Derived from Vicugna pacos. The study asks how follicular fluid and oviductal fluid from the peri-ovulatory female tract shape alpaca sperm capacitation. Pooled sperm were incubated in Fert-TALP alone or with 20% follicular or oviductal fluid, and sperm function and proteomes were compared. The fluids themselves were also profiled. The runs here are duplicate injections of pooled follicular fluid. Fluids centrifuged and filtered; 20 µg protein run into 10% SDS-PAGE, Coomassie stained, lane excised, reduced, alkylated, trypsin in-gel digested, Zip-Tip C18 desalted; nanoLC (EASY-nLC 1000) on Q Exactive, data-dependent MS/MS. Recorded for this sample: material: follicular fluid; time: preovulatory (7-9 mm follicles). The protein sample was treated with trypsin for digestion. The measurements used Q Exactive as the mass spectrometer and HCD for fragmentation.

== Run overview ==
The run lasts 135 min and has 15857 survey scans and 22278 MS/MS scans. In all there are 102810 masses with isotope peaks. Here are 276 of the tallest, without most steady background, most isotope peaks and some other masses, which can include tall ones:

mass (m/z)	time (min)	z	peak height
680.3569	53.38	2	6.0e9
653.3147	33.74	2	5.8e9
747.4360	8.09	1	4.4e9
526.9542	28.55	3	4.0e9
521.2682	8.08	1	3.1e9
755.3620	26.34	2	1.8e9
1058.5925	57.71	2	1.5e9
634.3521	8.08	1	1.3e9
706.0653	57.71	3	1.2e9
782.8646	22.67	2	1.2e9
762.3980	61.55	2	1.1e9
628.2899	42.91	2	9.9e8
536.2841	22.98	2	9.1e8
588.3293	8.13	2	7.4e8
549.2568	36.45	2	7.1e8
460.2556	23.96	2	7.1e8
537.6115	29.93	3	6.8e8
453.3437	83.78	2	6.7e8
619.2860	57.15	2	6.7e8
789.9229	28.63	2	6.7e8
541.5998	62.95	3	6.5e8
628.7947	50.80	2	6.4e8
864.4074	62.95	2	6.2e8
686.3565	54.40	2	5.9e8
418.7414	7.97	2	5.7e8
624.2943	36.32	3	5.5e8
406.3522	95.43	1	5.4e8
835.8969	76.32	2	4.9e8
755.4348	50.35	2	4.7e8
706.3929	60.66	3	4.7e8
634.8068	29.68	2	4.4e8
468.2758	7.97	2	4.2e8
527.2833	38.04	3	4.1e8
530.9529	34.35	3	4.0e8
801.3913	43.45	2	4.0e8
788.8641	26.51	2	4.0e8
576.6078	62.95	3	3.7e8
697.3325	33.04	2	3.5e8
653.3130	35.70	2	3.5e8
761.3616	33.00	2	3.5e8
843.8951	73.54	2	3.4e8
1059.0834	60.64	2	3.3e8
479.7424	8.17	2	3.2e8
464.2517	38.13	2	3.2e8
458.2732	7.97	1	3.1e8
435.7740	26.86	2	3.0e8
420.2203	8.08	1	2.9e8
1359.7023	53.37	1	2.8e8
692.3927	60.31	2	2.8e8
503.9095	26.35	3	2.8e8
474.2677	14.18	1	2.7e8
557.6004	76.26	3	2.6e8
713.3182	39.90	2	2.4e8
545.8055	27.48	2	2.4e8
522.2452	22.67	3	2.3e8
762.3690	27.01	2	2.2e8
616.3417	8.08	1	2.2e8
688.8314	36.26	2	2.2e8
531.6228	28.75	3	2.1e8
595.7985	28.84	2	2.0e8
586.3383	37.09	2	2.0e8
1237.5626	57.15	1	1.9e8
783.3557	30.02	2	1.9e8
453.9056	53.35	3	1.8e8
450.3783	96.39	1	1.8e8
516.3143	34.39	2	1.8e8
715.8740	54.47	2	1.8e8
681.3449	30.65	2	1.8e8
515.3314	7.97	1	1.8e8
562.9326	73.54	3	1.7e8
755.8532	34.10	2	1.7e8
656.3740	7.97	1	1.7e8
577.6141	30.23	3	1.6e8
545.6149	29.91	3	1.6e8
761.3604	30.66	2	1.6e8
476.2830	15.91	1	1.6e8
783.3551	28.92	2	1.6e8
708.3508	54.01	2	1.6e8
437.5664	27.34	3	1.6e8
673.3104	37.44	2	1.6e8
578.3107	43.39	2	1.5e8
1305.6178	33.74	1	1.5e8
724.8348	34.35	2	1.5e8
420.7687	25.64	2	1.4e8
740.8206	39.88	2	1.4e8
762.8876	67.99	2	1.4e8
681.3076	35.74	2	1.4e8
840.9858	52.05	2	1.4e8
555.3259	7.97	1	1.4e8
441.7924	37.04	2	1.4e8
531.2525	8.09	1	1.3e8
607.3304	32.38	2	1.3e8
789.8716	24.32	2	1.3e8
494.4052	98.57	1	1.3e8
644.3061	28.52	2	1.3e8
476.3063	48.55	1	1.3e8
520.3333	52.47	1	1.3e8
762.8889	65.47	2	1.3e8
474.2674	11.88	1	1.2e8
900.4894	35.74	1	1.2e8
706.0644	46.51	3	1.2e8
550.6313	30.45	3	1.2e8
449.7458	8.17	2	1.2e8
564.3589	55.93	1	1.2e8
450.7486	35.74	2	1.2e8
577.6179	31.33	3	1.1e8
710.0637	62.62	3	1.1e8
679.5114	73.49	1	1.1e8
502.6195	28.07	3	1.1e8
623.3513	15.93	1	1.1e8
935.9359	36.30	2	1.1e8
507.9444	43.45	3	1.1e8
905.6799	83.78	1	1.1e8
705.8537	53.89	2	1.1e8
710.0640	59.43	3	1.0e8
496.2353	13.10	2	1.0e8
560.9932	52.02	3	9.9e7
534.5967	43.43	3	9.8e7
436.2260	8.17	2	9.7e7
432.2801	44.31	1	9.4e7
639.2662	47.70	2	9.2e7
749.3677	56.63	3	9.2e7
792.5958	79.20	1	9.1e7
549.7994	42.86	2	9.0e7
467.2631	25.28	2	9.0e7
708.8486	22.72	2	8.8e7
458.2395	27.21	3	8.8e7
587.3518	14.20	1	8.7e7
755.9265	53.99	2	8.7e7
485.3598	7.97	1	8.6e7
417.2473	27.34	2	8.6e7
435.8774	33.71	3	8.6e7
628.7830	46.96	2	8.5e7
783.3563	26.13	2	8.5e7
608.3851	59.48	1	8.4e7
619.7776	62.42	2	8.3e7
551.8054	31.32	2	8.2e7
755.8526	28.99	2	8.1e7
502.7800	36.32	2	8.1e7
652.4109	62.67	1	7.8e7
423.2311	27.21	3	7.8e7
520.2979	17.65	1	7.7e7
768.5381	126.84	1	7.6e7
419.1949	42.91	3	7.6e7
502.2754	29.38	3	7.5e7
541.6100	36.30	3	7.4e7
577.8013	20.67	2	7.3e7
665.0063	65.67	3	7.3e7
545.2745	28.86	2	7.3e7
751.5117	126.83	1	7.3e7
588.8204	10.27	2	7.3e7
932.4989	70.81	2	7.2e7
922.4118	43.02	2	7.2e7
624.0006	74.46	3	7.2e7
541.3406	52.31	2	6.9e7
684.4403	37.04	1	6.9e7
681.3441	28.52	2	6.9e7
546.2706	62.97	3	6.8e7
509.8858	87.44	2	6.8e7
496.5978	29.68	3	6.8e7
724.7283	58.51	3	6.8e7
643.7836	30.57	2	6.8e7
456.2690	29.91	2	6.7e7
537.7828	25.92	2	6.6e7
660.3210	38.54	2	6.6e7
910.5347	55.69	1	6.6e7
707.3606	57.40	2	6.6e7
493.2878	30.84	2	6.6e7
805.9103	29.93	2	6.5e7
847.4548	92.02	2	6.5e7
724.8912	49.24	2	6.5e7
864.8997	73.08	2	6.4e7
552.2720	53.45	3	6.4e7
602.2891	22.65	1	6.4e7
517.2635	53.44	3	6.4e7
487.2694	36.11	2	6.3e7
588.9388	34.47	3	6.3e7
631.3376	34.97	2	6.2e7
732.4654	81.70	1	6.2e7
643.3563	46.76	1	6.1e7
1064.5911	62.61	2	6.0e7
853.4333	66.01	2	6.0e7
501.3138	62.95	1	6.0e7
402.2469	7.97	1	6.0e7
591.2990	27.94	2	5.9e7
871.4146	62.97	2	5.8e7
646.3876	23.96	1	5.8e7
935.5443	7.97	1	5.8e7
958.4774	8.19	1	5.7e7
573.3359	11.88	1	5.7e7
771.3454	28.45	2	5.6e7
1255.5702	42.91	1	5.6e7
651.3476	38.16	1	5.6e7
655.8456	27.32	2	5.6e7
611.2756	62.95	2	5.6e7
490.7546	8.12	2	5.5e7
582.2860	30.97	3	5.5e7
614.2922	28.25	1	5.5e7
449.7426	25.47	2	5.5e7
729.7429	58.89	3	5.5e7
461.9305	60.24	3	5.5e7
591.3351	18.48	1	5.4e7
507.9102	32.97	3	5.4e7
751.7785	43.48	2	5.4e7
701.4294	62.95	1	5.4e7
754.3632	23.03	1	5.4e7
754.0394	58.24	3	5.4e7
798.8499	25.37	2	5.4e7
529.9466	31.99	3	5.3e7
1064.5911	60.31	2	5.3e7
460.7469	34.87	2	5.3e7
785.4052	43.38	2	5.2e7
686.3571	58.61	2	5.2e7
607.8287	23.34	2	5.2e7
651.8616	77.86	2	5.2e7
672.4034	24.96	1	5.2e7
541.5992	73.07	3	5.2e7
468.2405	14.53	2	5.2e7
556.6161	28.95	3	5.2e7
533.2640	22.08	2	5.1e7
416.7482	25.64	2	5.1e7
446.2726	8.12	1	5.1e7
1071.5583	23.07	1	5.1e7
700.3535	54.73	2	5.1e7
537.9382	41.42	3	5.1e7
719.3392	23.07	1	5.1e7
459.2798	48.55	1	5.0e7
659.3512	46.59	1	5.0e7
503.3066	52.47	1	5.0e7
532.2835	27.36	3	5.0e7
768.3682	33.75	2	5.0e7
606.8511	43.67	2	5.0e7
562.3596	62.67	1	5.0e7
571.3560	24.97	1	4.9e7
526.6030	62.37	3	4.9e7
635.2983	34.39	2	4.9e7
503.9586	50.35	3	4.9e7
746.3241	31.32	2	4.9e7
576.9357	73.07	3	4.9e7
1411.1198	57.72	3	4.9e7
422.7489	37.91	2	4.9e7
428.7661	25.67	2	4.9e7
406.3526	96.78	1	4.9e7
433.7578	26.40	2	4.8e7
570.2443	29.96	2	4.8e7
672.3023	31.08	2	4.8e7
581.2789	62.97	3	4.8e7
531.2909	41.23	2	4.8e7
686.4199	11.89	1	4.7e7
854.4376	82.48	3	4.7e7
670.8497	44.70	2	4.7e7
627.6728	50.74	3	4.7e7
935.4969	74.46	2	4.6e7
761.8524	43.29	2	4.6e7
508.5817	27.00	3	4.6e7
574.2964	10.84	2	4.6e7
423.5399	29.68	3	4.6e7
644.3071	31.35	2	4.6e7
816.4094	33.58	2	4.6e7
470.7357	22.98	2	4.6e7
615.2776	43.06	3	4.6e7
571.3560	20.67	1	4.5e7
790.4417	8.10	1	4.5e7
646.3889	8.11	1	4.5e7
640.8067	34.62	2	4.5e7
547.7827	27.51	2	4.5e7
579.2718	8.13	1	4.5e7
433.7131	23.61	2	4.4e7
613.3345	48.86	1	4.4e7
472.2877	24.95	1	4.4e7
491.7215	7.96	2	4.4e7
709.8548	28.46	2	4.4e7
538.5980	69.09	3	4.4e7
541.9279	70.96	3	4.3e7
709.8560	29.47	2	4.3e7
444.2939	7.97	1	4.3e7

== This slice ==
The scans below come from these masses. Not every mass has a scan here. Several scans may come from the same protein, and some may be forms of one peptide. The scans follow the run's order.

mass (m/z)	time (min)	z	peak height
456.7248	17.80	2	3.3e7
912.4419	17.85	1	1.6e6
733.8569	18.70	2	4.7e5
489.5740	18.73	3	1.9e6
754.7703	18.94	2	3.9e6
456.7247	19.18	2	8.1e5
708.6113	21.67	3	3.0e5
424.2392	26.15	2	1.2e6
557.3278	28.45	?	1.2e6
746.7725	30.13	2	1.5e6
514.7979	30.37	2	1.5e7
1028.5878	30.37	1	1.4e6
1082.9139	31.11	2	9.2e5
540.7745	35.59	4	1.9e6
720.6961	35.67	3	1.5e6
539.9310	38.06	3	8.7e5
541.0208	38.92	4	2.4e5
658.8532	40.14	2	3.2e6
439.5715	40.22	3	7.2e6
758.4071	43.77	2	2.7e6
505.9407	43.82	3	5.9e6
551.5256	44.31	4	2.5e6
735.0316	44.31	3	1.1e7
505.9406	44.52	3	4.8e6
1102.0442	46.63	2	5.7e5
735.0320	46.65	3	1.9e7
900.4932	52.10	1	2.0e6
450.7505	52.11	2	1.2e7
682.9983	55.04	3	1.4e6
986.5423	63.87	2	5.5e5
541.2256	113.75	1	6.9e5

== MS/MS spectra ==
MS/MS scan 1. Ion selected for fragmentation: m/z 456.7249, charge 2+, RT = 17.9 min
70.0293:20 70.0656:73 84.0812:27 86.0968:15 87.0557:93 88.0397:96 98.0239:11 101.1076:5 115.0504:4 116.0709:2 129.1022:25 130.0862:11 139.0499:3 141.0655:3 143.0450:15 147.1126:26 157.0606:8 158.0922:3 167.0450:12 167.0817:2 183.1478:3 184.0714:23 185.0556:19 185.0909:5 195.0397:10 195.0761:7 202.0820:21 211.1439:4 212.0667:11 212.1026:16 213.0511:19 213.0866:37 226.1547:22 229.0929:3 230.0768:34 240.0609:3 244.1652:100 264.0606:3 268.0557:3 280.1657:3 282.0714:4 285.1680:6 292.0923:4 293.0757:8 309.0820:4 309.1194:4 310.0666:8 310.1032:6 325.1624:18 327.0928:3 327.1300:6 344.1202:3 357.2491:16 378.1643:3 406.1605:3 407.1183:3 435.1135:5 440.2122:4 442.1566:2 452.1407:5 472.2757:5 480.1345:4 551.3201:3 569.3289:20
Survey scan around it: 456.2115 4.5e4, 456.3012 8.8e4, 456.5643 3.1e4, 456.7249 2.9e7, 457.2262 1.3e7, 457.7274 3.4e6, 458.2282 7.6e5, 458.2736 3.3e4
Peptide: NDNPDLPK
Confidence: very high, 99%
Source protein: Albumin (ALB, A0A6I9IHM8)
Ion assignments:
70.0656: P immonium
84.0812: K-NH3 immonium
86.0968: L/I immonium
87.0557: a1
88.0397: D immonium
101.1076: K immonium
129.1022: y1-H2O
130.0862: y1-NH3
147.1126: y1
183.1478: int. LP-CO
185.0909: int. PD-CO
202.0820: a2
211.1439: int. LP
212.0667: b2-H2O
212.1026: int. NP
213.0511: b2-NH3
213.0866: int. PD
226.1547: y2-H2O
230.0768: b2
244.1652: y2
285.1680: y5++
327.0928: b3-NH3
327.1300: int. DNP
344.1202: b3
357.2491: y3
440.2122: int. NPDL
442.1566: int. DNPD
472.2757: y4
551.3201: y5-H2O
569.3289: y5

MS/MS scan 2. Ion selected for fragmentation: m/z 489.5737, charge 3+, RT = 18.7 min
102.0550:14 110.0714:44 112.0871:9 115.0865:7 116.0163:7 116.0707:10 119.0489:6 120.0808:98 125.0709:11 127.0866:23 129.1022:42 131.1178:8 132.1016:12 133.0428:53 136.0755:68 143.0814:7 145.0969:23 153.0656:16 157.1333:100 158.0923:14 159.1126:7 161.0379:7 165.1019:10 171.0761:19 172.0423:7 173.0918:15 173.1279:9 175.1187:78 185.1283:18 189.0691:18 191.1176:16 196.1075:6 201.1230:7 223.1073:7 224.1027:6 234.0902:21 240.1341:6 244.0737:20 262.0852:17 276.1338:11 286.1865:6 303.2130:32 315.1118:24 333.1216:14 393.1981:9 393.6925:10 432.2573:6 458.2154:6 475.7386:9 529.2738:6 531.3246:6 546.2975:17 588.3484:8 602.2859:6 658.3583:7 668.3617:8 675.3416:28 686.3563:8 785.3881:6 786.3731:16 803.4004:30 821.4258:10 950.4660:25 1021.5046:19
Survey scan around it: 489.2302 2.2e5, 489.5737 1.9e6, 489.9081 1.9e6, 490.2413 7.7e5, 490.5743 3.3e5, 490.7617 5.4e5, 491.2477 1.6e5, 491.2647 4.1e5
Peptide: ALC[+57.0215]TAFQENEKR
Confidence: very high, 99%
Source protein: Albumin (ALB, A0A6I9IHM8)
Ion assignments:
102.0550: E immonium
112.0871: R-NH3 immonium
120.0808: F immonium
133.0428: C(cam) immonium
145.0969: int. TA-CO
157.1333: a2
158.0923: y1-NH3
173.0918: int. TA
175.1187: y1
185.1283: b2
234.0902: int. C[+57.0215]T-CO
244.0737: int. C[+57.0215]T-H2O
262.0852: int. C[+57.0215]T
276.1338: int. FQ
286.1865: y2-NH3
303.2130: y2
315.1118: int. C[+57.0215]TA-H2O
333.1216: int. C[+57.0215]TA
393.1981: y6-H2O++
393.6925: y6-NH3++
432.2573: y3
475.7386: y7++
529.2738: y4-NH3
546.2975: y4
675.3416: y5
785.3881: y6-H2O
786.3731: y6-NH3
803.4004: y6
950.4660: y7
1021.5046: y8

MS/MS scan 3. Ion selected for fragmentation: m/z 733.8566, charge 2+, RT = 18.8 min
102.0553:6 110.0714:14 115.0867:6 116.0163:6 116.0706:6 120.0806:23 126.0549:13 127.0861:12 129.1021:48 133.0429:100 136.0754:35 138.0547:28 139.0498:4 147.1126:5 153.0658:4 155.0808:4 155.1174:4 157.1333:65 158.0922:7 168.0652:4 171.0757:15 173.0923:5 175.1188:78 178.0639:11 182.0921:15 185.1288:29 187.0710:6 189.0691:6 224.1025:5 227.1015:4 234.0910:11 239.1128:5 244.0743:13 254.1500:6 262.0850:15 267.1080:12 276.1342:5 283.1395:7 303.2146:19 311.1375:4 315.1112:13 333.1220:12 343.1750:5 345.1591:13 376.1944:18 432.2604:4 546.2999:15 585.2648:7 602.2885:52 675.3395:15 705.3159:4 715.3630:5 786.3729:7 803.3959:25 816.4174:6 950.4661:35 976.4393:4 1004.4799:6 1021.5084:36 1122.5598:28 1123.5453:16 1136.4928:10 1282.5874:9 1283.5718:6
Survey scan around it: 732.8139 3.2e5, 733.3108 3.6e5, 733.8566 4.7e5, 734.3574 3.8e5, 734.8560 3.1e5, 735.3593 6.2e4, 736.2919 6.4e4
The same neutral mass as scan 2, at another charge and at about the same time. The peaks in common include that scan's y1, y2, y3, y4, y5, y6, y7 and y8.
Peptide: ALC[+57.0215]TAFQENEKR
Confidence: very high, 99%
Source protein: Albumin (ALB, A0A6I9IHM8)
Ion assignments:
102.0553: E immonium
120.0806: F immonium
133.0429: C(cam) immonium
155.0808: int. TA-H2O
157.1333: a2
158.0922: y1-NH3
173.0923: int. TA
175.1188: y1
185.1288: b2
234.0910: int. C[+57.0215]T-CO
244.0743: int. C[+57.0215]T-H2O
262.0850: int. C[+57.0215]T
276.1342: int. FQ
303.2146: y2
315.1112: int. C[+57.0215]TA-H2O
333.1220: int. C[+57.0215]TA
345.1591: b3
432.2604: y3
546.2999: y4
675.3395: y5
786.3729: y6-NH3
803.3959: y6
950.4661: y7
1004.4799: y8-NH3
1021.5084: y8
1122.5598: y9
1282.5874: y10

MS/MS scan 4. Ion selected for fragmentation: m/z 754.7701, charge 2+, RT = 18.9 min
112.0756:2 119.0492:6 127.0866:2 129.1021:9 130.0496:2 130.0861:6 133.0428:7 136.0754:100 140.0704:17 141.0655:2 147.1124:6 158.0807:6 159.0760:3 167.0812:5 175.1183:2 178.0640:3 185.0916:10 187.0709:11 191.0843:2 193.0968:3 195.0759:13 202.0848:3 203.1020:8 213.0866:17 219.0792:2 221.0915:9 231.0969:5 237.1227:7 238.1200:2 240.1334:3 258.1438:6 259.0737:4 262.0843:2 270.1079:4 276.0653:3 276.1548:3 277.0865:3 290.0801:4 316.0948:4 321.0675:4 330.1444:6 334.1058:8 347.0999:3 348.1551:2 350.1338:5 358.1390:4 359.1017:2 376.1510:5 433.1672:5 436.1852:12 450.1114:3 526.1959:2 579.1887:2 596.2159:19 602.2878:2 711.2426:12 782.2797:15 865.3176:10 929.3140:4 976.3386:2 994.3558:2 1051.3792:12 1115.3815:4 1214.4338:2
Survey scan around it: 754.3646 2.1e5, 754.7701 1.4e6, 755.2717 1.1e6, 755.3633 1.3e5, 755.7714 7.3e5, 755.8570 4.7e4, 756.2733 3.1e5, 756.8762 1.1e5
Peptide: ETYGEM[+15.9949]ADC[+57.0215]C[+57.0215]EK
Confidence: very high, 99%
Source protein: Albumin (ALB, A0A6I9IHM8)
Ion assignments:
129.1021: y1-H2O
130.0861: y1-NH3
133.0428: C(cam) immonium
136.0754: Y immonium
147.1124: y1
159.0760: int. GE-CO
187.0709: int. GE
191.0843: int. M[+15.9949]A-CO
193.0968: int. YG-CO
203.1020: a2
213.0866: b2-H2O
219.0792: int. M[+15.9949]A
221.0915: int. YG
231.0969: b2
258.1438: y2-H2O
259.0737: int. EM[+15.9949]-H2O
262.0843: int. C[+57.0215]E-CO
276.0653: int. DC[+57.0215]
276.1548: y2
277.0865: int. EM[+15.9949]
290.0801: int. C[+57.0215]E
316.0948: int. GEM[+15.9949]-H2O
321.0675: int. C[+57.0215]C[+57.0215]
334.1058: int. GEM[+15.9949]
347.0999: int. ADC[+57.0215]
350.1338: int. YGE
376.1510: b3-H2O
433.1672: b4-H2O
436.1852: y3
450.1114: int. C[+57.0215]C[+57.0215]E
579.1887: y4-NH3
596.2159: y4
711.2426: y5
782.2797: y6
865.3176: y7-CH4SO
929.3140: y7
994.3558: y8-CH4SO
1051.3792: y9-CH4SO
1115.3815: y9

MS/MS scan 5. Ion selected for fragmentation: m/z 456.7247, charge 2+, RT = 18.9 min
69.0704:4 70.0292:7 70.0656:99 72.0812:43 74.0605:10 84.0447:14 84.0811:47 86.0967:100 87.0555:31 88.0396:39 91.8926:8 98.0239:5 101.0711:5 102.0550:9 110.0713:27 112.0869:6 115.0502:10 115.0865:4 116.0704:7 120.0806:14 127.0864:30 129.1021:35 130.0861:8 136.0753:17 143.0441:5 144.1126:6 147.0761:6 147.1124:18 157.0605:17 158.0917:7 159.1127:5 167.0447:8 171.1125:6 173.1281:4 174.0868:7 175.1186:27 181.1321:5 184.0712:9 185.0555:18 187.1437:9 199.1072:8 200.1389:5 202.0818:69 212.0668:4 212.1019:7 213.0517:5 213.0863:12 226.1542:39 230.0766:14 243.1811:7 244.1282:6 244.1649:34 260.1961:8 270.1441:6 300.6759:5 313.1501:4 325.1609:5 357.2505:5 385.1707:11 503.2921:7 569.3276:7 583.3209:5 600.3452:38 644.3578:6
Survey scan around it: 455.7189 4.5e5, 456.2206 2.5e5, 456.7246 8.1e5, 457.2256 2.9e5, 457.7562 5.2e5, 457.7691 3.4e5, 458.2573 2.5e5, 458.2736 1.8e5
The same precursor as scan 1. The peaks in common include that scan's b2, y1, y2, y3 and y5.
Peptide: NDNPDLPK
Confidence: high, 95%
Source protein: Albumin (ALB, A0A6I9IHM8)
Ion assignments:
70.0656: P immonium
84.0811: K-NH3 immonium
86.0967: L/I immonium
87.0555: a1
88.0396: D immonium
129.1021: y1-H2O
130.0861: y1-NH3
147.1124: y1
202.0818: a2
212.0668: b2-H2O
213.0517: b2-NH3
226.1542: y2-H2O
230.0766: b2
244.1649: y2
357.2505: y3
569.3276: y5

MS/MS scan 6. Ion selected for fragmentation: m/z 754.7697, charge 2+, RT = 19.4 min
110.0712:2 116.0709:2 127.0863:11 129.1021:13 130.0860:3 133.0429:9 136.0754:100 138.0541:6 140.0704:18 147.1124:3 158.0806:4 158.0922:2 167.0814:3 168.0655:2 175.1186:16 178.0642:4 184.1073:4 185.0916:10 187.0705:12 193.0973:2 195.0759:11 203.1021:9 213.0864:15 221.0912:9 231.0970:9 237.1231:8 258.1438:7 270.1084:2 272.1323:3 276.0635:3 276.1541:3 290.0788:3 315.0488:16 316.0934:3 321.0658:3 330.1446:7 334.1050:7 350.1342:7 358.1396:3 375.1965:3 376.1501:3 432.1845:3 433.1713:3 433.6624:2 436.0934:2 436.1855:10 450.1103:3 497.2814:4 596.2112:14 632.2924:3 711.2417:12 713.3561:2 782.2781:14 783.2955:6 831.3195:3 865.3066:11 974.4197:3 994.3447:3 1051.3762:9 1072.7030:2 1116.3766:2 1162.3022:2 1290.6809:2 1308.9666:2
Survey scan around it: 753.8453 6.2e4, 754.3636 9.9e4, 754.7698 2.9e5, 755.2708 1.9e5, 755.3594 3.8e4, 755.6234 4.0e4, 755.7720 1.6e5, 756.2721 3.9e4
Same precursor as scan 4. Recurring here: scan 4's b2, y1, y2, y3, y4, y5 and y6.
Peptide: ETYGEM[+15.9949]ADC[+57.0215]C[+57.0215]EK
Confidence: very high, 99%
Source protein: Albumin (ALB, A0A6I9IHM8)
Ion assignments:
129.1021: y1-H2O
130.0860: y1-NH3
133.0429: C(cam) immonium
136.0754: Y immonium
147.1124: y1
187.0705: int. GE
193.0973: int. YG-CO
203.1021: a2
213.0864: b2-H2O
221.0912: int. YG
231.0970: b2
258.1438: y2-H2O
276.0635: int. DC[+57.0215]
276.1541: y2
290.0788: int. C[+57.0215]E
316.0934: int. GEM[+15.9949]-H2O
321.0658: int. C[+57.0215]C[+57.0215]
334.1050: int. GEM[+15.9949]
350.1342: int. YGE
376.1501: b3-H2O
433.1713: b4-H2O
436.0934: int. DC[+57.0215]C[+57.0215]
436.1855: y3
450.1103: int. C[+57.0215]C[+57.0215]E
596.2112: y4
711.2417: y5
782.2781: y6
1051.3762: y9-CH4SO

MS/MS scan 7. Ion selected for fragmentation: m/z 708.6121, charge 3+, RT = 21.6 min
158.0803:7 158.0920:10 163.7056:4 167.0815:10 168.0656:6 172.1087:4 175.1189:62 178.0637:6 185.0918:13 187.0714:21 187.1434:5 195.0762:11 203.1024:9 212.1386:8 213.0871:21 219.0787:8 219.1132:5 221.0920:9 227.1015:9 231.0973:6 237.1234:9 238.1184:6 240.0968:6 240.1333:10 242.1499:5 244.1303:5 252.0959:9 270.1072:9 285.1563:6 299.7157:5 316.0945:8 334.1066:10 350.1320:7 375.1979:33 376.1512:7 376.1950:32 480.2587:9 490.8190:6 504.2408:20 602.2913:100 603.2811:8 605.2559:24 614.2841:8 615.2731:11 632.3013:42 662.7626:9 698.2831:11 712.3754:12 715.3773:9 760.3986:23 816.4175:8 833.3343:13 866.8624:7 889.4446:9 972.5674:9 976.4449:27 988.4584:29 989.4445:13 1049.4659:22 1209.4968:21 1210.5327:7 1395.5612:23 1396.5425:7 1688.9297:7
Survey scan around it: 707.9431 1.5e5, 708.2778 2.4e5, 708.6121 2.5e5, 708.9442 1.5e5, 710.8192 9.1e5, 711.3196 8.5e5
Peptide: ETYGEM[+15.9949]ADC[+57.0215]C[+57.0215]EKQEAER at M+2
Confidence: very high, 99%
Source protein: Albumin (ALB, A0A6I9IHM8)
Ion assignments:
158.0920: y1-NH3
175.1189: y1
187.0714: int. GE
203.1024: a2
213.0871: b2-H2O
219.0787: int. M[+15.9949]A
221.0920: int. YG
231.0973: b2
316.0945: int. GEM[+15.9949]-H2O
334.1066: int. GEM[+15.9949]
350.1320: int. YGE
375.1979: y3
376.1512: b3-H2O
504.2408: y4
605.2559: y9++
614.2841: y5-H2O
615.2731: y5-NH3
632.3013: y5
662.7626: y10++
698.2831: y11++
760.3986: y6
889.4446: y7
1049.4659: y8
1209.4968: y9
1395.5612: y11

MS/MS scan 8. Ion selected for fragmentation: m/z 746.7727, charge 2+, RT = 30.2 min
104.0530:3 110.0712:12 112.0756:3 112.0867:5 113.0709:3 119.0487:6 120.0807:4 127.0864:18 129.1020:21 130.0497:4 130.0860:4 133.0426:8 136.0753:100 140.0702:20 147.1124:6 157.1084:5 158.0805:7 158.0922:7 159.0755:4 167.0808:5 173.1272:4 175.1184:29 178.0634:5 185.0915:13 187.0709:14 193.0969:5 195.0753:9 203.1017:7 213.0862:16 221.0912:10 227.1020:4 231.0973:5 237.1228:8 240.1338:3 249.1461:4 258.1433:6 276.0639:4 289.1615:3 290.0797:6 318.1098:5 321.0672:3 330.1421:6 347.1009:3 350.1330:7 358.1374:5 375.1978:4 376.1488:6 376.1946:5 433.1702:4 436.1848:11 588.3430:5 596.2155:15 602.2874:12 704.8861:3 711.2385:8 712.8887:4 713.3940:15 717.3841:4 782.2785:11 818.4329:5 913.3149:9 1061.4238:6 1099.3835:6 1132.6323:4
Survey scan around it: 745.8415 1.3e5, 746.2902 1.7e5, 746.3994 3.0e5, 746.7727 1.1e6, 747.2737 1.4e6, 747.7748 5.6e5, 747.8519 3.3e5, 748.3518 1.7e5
Compared with scan 6, the neutral mass is about 15.99 Da lighter. The peaks in common include scan 6's b2, y1, y3, y4, y5 and y6.
Peptide: ETYGEMADC[+57.0215]C[+57.0215]EK
Confidence: very high, 99%
Source protein: Albumin (ALB, A0A6I9IHM8)
Ion assignments:
104.0530: M immonium
129.1020: y1-H2O
130.0860: y1-NH3
133.0426: C(cam) immonium
136.0753: Y immonium
147.1124: y1
203.1017: a2
213.0862: b2-H2O
231.0973: b2
258.1433: y2-H2O
318.1098: int. GEM
347.1009: int. ADC[+57.0215]
350.1330: int. YGE
376.1488: b3-H2O
433.1702: b4-H2O
436.1848: y3
596.2155: y4
711.2385: y5
782.2785: y6
913.3149: y7
1099.3835: y9

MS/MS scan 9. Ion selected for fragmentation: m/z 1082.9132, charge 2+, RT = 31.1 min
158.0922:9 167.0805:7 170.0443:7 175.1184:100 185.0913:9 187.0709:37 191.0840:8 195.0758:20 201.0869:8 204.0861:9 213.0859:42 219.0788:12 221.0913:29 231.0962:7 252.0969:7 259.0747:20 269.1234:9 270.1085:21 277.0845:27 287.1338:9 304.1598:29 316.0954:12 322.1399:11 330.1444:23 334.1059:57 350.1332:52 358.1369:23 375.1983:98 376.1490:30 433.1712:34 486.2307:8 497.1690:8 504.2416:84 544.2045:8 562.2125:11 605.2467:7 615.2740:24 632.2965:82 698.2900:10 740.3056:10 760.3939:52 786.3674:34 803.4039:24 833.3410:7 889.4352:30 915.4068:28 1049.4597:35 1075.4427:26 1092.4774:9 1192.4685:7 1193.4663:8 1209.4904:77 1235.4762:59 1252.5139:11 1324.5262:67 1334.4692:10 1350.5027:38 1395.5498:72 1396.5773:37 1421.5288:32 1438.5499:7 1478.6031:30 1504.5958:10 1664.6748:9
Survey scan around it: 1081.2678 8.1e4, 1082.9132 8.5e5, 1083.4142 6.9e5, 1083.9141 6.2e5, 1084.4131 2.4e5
Peptide: unknown

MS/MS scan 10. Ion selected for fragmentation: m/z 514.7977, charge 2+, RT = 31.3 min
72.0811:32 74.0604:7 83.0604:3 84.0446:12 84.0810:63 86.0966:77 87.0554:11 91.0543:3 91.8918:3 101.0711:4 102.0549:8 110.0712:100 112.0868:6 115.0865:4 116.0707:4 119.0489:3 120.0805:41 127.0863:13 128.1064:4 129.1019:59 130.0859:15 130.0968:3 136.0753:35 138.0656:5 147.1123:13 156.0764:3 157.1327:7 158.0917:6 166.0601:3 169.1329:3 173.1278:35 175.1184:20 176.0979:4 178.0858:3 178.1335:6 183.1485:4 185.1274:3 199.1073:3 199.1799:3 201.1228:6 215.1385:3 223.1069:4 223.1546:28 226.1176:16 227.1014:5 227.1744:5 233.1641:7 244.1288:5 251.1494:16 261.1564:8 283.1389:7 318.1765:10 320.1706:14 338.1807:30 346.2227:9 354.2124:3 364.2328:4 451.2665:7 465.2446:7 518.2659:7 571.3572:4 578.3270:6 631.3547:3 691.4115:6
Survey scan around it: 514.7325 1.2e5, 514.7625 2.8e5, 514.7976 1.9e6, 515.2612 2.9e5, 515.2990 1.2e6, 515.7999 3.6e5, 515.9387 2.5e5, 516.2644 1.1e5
Peptide: SLHILFGNK
Confidence: very high, 99%
Source protein: Albumin (ALB, A0A6I9IHM8)
Ion assignments:
84.0810: K-NH3 immonium
86.0966: L/I immonium
87.0554: N immonium
110.0712: H immonium
120.0805: F immonium
129.1019: y1-H2O
130.0859: y1-NH3
147.1123: y1
173.1278: a2
199.1799: int. IL-CO
201.1228: b2
223.1546: int. LH-CO
227.1744: int. IL
244.1288: y2-NH3
251.1494: int. LH
261.1564: y2
318.1765: y3
320.1706: b3-H2O
338.1807: b3
364.2328: int. LHI
451.2665: b4
465.2446: y4
578.3270: y5
691.4115: y6

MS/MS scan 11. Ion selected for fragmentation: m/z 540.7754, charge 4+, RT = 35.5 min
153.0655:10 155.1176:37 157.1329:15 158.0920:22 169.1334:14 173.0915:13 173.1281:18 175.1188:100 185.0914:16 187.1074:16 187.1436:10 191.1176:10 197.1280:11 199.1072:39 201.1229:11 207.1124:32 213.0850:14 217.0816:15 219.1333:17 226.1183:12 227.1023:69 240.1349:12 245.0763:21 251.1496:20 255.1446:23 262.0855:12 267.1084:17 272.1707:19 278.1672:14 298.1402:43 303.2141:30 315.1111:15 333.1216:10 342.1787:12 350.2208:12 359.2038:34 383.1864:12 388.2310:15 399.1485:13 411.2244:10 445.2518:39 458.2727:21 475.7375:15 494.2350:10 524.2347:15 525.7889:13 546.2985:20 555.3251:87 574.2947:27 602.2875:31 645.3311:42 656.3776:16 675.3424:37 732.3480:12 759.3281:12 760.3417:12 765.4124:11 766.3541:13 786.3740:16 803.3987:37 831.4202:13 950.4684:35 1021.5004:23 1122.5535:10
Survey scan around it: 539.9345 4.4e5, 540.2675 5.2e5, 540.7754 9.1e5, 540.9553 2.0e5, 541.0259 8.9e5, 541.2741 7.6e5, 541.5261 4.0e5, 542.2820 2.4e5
Against scan 2, the neutral mass is about 693.37 Da heavier. Shared peaks include scan 2's y1, y2, y4, y5, y6, y7, y7++ and y8.
Peptide: LKPEPEALC[+57.0215]TAFQENEKR
Confidence: very high, 99%
Source protein: Albumin (ALB, A0A6I9IHM8)
Ion assignments:
158.0920: y1-NH3
175.1188: y1
298.1402: int. PEA
303.2141: y2
315.1111: int. C[+57.0215]TA-H2O
333.1216: int. C[+57.0215]TA
411.2244: int. PEAL
475.7375: y7++
524.2347: int. PEPEA
546.2985: y4
675.3424: y5
765.4124: b7
786.3740: y6-NH3
803.3987: y6
950.4684: y7
1021.5004: y8
1122.5535: y9

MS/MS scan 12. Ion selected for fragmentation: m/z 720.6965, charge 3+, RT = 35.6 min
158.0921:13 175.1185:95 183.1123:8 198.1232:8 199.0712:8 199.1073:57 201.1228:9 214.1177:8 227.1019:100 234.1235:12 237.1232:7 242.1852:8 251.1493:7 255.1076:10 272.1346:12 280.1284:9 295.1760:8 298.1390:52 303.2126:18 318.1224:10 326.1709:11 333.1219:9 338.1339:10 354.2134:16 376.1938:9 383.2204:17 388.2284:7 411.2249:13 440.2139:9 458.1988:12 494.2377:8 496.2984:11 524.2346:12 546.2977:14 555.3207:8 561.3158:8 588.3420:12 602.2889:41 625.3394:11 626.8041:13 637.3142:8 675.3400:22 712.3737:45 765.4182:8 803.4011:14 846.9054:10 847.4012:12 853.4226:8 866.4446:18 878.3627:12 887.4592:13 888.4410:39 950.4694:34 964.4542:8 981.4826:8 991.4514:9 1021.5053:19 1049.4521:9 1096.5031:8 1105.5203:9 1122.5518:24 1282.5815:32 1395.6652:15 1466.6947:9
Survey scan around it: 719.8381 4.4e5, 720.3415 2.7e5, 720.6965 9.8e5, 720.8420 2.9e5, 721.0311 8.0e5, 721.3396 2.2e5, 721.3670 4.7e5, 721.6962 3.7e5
Same neutral mass as scan 11, at another charge and at about the same time. The peaks in common include that scan's y1, y2, y4, y5, y6, y7, y8 and y9.
Peptide: LKPEPEALC[+57.0215]TAFQENEKR
Confidence: very high, 99%
Source protein: Albumin (ALB, A0A6I9IHM8)
Ion assignments:
158.0921: y1-NH3
175.1185: y1
242.1852: b2
280.1284: int. PEA-H2O
298.1390: int. PEA
303.2126: y2
333.1219: int. C[+57.0215]TA
411.2249: int. PEAL
524.2346: int. PEPEA
546.2977: y4
637.3142: int. PEPEAL
675.3400: y5
765.4182: b7
803.4011: y6
846.9054: y14++
847.4012: y14++ M+1
950.4694: y7
1021.5053: y8
1105.5203: y9-NH3
1122.5518: y9
1282.5815: y10
1395.6652: y11
1466.6947: y12

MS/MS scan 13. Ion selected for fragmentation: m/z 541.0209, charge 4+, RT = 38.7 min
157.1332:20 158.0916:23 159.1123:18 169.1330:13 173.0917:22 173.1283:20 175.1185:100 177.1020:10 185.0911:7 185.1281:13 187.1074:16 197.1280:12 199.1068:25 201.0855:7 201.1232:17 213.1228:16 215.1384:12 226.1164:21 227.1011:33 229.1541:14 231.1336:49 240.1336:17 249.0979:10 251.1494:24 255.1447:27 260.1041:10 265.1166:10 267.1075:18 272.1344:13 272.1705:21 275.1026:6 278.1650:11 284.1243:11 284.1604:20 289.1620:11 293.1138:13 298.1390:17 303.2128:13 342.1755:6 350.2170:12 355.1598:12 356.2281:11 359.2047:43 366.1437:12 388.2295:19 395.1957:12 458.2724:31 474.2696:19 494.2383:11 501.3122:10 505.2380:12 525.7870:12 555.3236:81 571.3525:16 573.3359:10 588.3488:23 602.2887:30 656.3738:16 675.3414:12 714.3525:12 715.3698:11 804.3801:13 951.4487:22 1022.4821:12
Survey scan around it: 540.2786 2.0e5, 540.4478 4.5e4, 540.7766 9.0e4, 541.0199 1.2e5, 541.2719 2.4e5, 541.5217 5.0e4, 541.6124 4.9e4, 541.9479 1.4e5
Compared with scan 11, the neutral mass is about 0.98 Da heavier. Recurring here: scan 11's y1, y2 and y5. Shifted by that mass: that scan's y6 to 804.3801, y7 to 951.4487, y8 to 1022.4821.
Peptide: LKPEPEALC[+57.0215]TAFQ[+0.9840]ENEKR
Confidence: high, 85%
Not ruled out: something unlisted (very low, 15%)
Source protein: Albumin (ALB, A0A6I9IHM8)
Ion assignments:
158.0916: y1-NH3
175.1185: y1
303.2128: y2
675.3414: y5
804.3801: y6
951.4487: y7
1022.4821: y8

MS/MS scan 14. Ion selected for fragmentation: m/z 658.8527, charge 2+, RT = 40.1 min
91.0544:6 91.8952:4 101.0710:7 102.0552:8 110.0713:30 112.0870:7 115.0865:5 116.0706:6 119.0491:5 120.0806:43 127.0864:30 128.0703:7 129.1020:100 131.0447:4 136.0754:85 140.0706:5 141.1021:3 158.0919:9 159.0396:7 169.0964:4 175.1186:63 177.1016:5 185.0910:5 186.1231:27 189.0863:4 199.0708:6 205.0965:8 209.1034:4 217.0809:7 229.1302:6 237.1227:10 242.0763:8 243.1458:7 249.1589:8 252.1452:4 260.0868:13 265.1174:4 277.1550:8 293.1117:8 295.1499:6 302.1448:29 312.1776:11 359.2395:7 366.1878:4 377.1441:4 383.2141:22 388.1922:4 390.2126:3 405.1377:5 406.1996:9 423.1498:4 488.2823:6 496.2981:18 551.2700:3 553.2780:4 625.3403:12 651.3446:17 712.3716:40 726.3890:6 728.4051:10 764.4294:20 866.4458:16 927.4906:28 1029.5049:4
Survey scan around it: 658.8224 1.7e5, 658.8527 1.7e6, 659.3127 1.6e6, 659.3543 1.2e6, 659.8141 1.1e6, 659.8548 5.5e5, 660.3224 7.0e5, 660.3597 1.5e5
Peptide: FGGKYLYEIAR
Confidence: very high, 99%
Source protein: Albumin (ALB, A0A6I9IHM8)
Ion assignments:
102.0552: E immonium
112.0870: R-NH3 immonium
120.0806: F immonium
136.0754: Y immonium
158.0919: y1-NH3
175.1186: y1
177.1016: a2
205.0965: b2
229.1302: y2-NH3
243.1458: int. GGK
359.2395: y3
390.2126: b4
406.1996: int. LYE
488.2823: y4
553.2780: b5
651.3446: y5
764.4294: y6
927.4906: y7

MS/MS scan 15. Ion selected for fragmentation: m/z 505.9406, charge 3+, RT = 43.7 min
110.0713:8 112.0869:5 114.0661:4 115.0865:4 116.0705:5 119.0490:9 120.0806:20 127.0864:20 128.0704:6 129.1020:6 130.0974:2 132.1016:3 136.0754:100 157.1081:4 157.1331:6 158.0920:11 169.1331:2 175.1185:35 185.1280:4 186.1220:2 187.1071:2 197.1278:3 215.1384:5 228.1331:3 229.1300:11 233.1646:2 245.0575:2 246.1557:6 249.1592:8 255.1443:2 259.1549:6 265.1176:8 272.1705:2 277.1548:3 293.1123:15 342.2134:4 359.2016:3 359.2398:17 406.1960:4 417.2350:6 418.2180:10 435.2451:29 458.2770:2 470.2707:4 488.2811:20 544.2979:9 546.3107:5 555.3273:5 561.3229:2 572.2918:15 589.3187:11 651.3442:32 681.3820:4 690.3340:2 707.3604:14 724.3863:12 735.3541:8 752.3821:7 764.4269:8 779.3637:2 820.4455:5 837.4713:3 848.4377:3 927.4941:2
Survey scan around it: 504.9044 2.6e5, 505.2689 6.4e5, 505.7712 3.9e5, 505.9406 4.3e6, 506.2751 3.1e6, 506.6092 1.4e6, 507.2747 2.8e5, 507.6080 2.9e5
Compared with scan 14, the neutral mass is about 199.11 Da heavier. The peaks in common include scan 14's y1, y3, y4, y5, y6 and y7. Moved by the same mass: that scan's b4 to 589.3187 (b5 here), b5 to 752.3821 (b6 here).
Peptide: RFGGK[+43.0058]YLYEIAR
Confidence: high, 90%
Source protein: Albumin (ALB, A0A6I9IHM8)
Ion assignments:
112.0869: R-NH3 immonium
120.0806: F immonium
136.0754: Y immonium
157.1081: y1-H2O
157.1331: int. IA-CO
158.0920: y1-NH3
175.1185: y1
185.1280: int. IA
229.1300: y2-NH3
246.1557: y2
249.1592: int. YL-CO
265.1176: int. YE-CO
277.1548: int. YL
293.1123: int. YE
342.2134: y3-NH3
359.2398: y3
406.1960: int. LYE
418.2180: b4
470.2707: y4-H2O
488.2811: y4
561.3229: a5
572.2918: b5-NH3
589.3187: b5
651.3442: y5
724.3863: a6
735.3541: b6-NH3
752.3821: b6
764.4269: y6
848.4377: b7-NH3
927.4941: y7

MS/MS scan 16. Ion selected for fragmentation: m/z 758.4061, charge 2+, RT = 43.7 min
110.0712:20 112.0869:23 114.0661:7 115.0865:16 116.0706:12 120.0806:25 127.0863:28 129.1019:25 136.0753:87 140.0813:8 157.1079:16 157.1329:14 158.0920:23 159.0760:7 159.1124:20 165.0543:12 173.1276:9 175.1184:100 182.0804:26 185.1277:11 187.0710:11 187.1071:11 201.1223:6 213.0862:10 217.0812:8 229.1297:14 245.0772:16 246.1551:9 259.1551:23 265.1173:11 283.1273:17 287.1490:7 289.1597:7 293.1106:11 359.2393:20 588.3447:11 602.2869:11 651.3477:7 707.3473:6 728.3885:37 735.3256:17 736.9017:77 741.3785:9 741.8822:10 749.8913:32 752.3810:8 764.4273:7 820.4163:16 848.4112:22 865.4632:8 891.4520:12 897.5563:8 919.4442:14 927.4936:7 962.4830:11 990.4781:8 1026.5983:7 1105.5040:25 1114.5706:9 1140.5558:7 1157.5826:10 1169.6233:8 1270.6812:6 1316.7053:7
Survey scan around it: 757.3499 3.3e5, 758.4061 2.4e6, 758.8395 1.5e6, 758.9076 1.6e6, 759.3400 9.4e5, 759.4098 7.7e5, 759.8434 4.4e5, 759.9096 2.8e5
Same neutral mass as scan 15, at another charge and at about the same time. Shared peaks include that scan's b6, y1, y2, y3, y5, y6 and y7.
Peptide: RFGGK[+43.0058]YLYEIAR
Confidence: moderate, 80%
Not ruled out: [+43.0058]-RFGGKYLYEIAR (very low, 5%); something unlisted (very low, 15%)
These differ only in where the modification sits.
Source protein: Albumin (ALB, A0A6I9IHM8)
Ion assignments (top candidate):
112.0869: R-NH3 immonium
120.0806: F immonium
136.0753: Y immonium
157.1079: y1-H2O
158.0920: y1-NH3
175.1184: y1
229.1297: y2-NH3
246.1551: y2
287.1490: b2-NH3
359.2393: y3
651.3477: y5
749.8913: precursor-NH3++
752.3810: b6
764.4273: y6
865.4632: b7
927.4936: y7
1140.5558: b9-NH3
1157.5826: b9

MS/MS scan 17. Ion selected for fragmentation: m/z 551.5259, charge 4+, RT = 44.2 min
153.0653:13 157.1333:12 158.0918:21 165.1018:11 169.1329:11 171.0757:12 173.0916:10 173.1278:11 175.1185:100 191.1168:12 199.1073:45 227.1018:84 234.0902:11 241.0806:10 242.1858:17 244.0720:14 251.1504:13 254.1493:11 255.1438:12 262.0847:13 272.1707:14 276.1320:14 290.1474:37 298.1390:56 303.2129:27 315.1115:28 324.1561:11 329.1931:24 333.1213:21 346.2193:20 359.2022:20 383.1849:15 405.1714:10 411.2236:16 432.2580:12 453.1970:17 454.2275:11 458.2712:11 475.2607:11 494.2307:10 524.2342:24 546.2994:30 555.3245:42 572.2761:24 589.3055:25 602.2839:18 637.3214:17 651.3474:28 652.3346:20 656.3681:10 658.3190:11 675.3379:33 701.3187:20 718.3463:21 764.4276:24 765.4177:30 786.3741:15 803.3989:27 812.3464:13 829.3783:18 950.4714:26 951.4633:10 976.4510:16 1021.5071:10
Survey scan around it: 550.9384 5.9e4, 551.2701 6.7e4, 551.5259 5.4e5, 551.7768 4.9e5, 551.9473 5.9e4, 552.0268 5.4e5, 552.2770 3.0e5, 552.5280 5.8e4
Peptide: unknown

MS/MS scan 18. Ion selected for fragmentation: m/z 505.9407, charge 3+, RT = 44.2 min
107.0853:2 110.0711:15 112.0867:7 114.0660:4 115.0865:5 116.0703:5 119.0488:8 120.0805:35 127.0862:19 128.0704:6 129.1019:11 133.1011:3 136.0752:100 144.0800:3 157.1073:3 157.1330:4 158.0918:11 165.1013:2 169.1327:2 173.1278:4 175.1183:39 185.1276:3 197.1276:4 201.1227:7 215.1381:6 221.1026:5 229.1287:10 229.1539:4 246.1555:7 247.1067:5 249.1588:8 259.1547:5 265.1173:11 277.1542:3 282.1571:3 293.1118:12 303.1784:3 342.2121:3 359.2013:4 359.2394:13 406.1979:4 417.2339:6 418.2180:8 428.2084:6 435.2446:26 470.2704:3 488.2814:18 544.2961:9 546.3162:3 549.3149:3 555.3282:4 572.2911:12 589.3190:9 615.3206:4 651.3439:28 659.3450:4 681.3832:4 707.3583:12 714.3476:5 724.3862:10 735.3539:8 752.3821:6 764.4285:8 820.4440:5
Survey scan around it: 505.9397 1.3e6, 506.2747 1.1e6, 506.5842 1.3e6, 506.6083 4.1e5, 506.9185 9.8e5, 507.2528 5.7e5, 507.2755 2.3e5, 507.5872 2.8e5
The same precursor as scan 15. Shared peaks include scan 15's b5, b6, y1, y2, y3, y4, y5 and y6.
Peptide: RFGGK[+43.0058]YLYEIAR
Confidence: high, 90%
Source protein: Albumin (ALB, A0A6I9IHM8)
Ion assignments:
112.0867: R-NH3 immonium
120.0805: F immonium
136.0752: Y immonium
144.0800: b2-NH3++
157.1073: y1-H2O
157.1330: int. IA-CO
158.0918: y1-NH3
175.1183: y1
185.1276: int. IA
229.1287: y2-NH3
246.1555: y2
249.1588: int. YL-CO
265.1173: int. YE-CO
277.1542: int. YL
293.1118: int. YE
342.2121: y3-NH3
359.2394: y3
406.1979: int. LYE
418.2180: b4
470.2704: y4-H2O
488.2814: y4
572.2911: b5-NH3
589.3190: b5
651.3439: y5
724.3862: a6
735.3539: b6-NH3
752.3821: b6
764.4285: y6

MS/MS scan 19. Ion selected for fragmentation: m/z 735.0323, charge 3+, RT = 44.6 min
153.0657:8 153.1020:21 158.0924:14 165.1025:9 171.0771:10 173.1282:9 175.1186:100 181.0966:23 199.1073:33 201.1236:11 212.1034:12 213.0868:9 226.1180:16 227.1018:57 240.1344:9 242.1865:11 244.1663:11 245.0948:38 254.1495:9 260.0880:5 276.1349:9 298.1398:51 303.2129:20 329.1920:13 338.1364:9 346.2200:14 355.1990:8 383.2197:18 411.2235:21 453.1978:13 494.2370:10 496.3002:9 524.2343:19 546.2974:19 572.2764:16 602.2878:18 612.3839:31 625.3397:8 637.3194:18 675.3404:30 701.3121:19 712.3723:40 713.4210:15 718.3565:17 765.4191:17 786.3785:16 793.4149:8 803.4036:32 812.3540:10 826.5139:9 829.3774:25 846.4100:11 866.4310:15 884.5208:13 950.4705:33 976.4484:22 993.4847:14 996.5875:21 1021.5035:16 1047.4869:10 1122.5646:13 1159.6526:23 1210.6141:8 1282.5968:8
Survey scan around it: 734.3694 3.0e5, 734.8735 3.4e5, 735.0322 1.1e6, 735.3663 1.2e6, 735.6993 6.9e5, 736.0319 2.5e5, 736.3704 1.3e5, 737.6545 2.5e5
Peptide: no reliable match

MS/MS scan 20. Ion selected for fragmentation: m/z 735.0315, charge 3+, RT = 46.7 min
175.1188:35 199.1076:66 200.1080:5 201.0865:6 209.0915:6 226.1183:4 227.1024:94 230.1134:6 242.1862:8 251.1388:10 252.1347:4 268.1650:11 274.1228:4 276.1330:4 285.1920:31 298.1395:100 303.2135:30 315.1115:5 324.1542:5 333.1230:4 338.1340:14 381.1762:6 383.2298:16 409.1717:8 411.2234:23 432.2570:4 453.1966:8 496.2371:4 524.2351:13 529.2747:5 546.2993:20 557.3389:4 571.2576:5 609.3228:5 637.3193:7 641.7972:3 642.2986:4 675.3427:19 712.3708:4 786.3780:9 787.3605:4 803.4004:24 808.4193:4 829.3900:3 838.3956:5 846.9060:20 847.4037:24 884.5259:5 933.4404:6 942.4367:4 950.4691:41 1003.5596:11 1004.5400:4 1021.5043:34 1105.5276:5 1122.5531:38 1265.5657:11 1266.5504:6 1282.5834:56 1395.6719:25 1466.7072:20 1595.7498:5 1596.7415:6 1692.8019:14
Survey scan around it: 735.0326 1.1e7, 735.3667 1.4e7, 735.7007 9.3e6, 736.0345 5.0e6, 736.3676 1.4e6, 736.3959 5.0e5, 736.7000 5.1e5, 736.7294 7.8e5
Relative to scan 11, this peptide measures about 43.00 Da heavier. Recurring here: that scan's y1, y2, y4, y5, y6, y7, y8 and y9. Moved by the same mass: that scan's b7 to 808.4193.
Peptide: LK[+43.0058]PEPEALC[+57.0215]TAFQENEKR
Confidence: high, 90%
Source protein: Albumin (ALB, A0A6I9IHM8)
Ion assignments:
175.1188: y1
199.1076: int. PE-CO
201.0865: int. EA
209.0915: int. PE-H2O
227.1024: int. PE
268.1650: b2-NH3
274.1228: int. LC[+57.0215]
276.1330: int. FQ
285.1920: b2
298.1395: int. PEA
303.2135: y2
315.1115: int. C[+57.0215]TA-H2O
324.1542: int. PEP
333.1230: int. C[+57.0215]TA
411.2234: int. PEAL
432.2570: y3
453.1966: int. PEPE
524.2351: int. PEPEA
529.2747: y4-NH3
546.2993: y4
571.2576: int. PEALC[+57.0215]
637.3193: int. PEPEAL
641.7972: y10++
642.2986: y10++ M+1
675.3427: y5
786.3780: y6-NH3
803.4004: y6
808.4193: b7
829.3900: b14++
838.3956: y14-NH3++
846.9060: y14++
847.4037: y14++ M+1
933.4404: y7-NH3
950.4691: y7
1021.5043: y8
1105.5276: y9-NH3
1122.5531: y9
1265.5657: y10-NH3
1282.5834: y10
1395.6719: y11
1466.7072: y12
1595.7498: y13
1596.7415: y13 M+1
1692.8019: y14

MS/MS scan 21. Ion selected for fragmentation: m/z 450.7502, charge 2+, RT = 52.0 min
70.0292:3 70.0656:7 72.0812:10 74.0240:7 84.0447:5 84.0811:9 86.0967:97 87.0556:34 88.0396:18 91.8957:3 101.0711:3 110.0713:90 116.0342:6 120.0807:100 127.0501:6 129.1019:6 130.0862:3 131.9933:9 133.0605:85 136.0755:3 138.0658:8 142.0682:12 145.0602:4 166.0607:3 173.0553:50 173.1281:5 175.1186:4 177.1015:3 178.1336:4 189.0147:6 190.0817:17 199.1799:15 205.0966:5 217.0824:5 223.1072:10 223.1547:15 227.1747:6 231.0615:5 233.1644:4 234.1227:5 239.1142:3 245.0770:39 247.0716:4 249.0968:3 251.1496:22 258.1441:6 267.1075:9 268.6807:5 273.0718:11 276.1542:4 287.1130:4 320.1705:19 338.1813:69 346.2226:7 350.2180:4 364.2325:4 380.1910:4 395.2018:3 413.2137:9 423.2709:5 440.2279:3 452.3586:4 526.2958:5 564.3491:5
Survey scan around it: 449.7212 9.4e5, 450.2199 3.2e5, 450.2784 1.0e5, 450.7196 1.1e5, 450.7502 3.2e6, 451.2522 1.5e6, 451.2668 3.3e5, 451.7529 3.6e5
Relative to scan 10, the neutral mass is about 128.09 Da lighter. Shared peaks include scan 10's b3. Shifted by that mass: scan 10's y2 to 133.0605 (y1 here), y3 to 190.0817 (y2 here).
Peptide: SLHILFGN
Confidence: high, 90%
Source protein: Albumin (ALB, A0A6I9IHM8)
Ion assignments:
86.0967: L/I immonium
87.0556: N immonium
110.0713: H immonium
116.0342: y1-NH3
120.0807: F immonium
133.0605: y1
173.0553: y2-NH3
173.1281: a2
177.1015: int. FG-CO
190.0817: y2
199.1799: int. IL-CO
205.0966: int. FG
223.1547: int. LH-CO
227.1747: int. IL
251.1496: int. LH
320.1705: b3-H2O
338.1813: b3
364.2325: int. LHI
564.3491: b5

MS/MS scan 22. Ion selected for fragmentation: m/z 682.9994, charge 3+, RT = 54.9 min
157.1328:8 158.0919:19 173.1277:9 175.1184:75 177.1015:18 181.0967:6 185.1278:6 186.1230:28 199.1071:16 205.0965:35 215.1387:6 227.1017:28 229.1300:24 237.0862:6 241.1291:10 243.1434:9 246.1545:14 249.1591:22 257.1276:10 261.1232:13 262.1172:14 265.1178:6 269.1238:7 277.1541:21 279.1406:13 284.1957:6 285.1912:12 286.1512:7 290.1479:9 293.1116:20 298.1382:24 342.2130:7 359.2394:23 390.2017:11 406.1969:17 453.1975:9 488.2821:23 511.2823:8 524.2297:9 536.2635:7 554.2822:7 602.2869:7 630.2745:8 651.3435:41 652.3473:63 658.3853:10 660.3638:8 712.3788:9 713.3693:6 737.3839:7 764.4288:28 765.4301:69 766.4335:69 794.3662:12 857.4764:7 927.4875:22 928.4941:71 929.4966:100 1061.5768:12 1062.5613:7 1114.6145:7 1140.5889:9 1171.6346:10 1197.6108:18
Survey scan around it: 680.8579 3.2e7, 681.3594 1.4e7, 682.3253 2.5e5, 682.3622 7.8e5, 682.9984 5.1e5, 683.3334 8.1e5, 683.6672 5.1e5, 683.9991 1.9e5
Peptide: LK[+43.0058]PEPEALC[+57.0215]TAFQENEK
Confidence: very low, 25%
Not ruled out: [+43.0058]-LKPEPEALC[+57.0215]TAFQENEK (very low, 5%); something unlisted (moderate, 70%)
These differ only in where the modification sits.
Source protein: Albumin (ALB, A0A6I9IHM8), if the peptide is right
Ion assignments (top candidate):
285.1912: b2
390.2017: y3
511.2823: b4
630.2745: y5-NH3
737.3839: b6
794.3662: y6

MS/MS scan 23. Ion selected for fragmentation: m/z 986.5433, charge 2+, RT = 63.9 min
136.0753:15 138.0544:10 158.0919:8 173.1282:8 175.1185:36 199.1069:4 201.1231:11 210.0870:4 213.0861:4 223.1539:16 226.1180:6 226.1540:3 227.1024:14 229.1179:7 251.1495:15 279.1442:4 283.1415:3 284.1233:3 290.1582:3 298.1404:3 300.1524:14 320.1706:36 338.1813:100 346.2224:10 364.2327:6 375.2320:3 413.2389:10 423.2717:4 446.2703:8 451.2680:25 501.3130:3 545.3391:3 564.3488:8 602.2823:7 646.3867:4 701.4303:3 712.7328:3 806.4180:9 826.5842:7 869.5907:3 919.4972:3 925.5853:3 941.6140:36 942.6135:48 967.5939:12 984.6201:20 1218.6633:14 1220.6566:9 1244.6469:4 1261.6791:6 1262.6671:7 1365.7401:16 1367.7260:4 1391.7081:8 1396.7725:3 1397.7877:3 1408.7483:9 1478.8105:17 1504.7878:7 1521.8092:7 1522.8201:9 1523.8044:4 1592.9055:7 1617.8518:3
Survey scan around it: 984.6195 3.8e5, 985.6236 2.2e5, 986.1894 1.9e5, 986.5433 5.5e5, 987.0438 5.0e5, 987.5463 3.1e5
Relative to scan 10, the neutral mass is about 943.49 Da heavier. Shared peaks include scan 10's b2, b3 and b4. Shifted by that mass: that scan's y5 to 1521.8092 (y13 here).
Peptide: SLHILFGNK[+43.0058]LC[+57.0215]TVASLR
Confidence: low, 55%
Not ruled out: something unlisted (low, 45%)
Source protein: Albumin (ALB, A0A6I9IHM8), if the peptide is right
Ion assignments:
158.0919: y1-NH3
173.1282: a2
175.1185: y1
201.1231: b2
223.1539: int. LH-CO
251.1495: int. LH
320.1706: b3-H2O
338.1813: b3
364.2327: int. LHI
375.2320: y3
423.2717: a4
446.2703: y4
451.2680: b4
545.3391: y5
564.3488: b5
646.3867: y6
806.4180: y7
919.4972: y8
1244.6469: y11-NH3
1391.7081: y12-NH3
1504.7878: y13-NH3
1521.8092: y13
1522.8201: y13 M+1

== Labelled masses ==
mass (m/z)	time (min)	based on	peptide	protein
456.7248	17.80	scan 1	NDNPDLPK	ALB
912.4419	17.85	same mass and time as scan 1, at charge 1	NDNPDLPK	ALB
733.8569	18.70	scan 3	ALC[+57.0215]TAFQENEKR	ALB
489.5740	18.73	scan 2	ALC[+57.0215]TAFQENEKR	ALB
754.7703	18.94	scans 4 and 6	ETYGEM[+15.9949]ADC[+57.0215]C[+57.0215]EK	ALB
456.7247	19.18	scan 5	NDNPDLPK	ALB
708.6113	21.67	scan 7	ETYGEM[+15.9949]ADC[+57.0215]C[+57.0215]EKQEAER at M+2	ALB
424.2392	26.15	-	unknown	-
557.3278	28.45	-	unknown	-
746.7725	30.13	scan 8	ETYGEMADC[+57.0215]C[+57.0215]EK	ALB
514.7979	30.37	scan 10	SLHILFGNK	ALB
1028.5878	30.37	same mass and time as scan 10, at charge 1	SLHILFGNK	ALB
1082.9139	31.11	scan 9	unknown	-
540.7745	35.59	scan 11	LKPEPEALC[+57.0215]TAFQENEKR	ALB
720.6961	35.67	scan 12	LKPEPEALC[+57.0215]TAFQENEKR	ALB
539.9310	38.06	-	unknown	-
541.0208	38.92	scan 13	LKPEPEALC[+57.0215]TAFQ[+0.9840]ENEKR	ALB
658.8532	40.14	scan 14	FGGKYLYEIAR	ALB
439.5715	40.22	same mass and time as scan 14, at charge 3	FGGKYLYEIAR	ALB
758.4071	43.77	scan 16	RFGGK[+43.0058]YLYEIAR (site uncertain)	ALB
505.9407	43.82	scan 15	RFGGK[+43.0058]YLYEIAR	ALB
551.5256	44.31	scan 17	unknown	-
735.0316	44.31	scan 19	unknown	-
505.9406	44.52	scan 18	RFGGK[+43.0058]YLYEIAR	ALB
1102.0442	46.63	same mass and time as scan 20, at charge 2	LK[+43.0058]PEPEALC[+57.0215]TAFQENEKR	ALB
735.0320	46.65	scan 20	LK[+43.0058]PEPEALC[+57.0215]TAFQENEKR	ALB
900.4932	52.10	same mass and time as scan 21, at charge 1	SLHILFGN	ALB
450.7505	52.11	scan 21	SLHILFGN	ALB
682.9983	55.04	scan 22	LK[+43.0058]PEPEALC[+57.0215]TAFQENEK (only a guess)	ALB, if the peptide is right
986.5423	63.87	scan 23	SLHILFGNK[+43.0058]LC[+57.0215]TVASLR (uncertain)	ALB, if the peptide is right
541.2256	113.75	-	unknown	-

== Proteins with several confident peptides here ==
- Scans 1, 2, 3, 4, 5, 6, 7, 8, 10, 11, 12, 13, 14, 15, 16, 18, 20 and 21: 9 peptides of Albumin (ALB, A0A6I9IHM8). These scans cover residues 89-97, 106-122 and 131-167 of its 607 residues. Scans 22 and 23 may belong here too.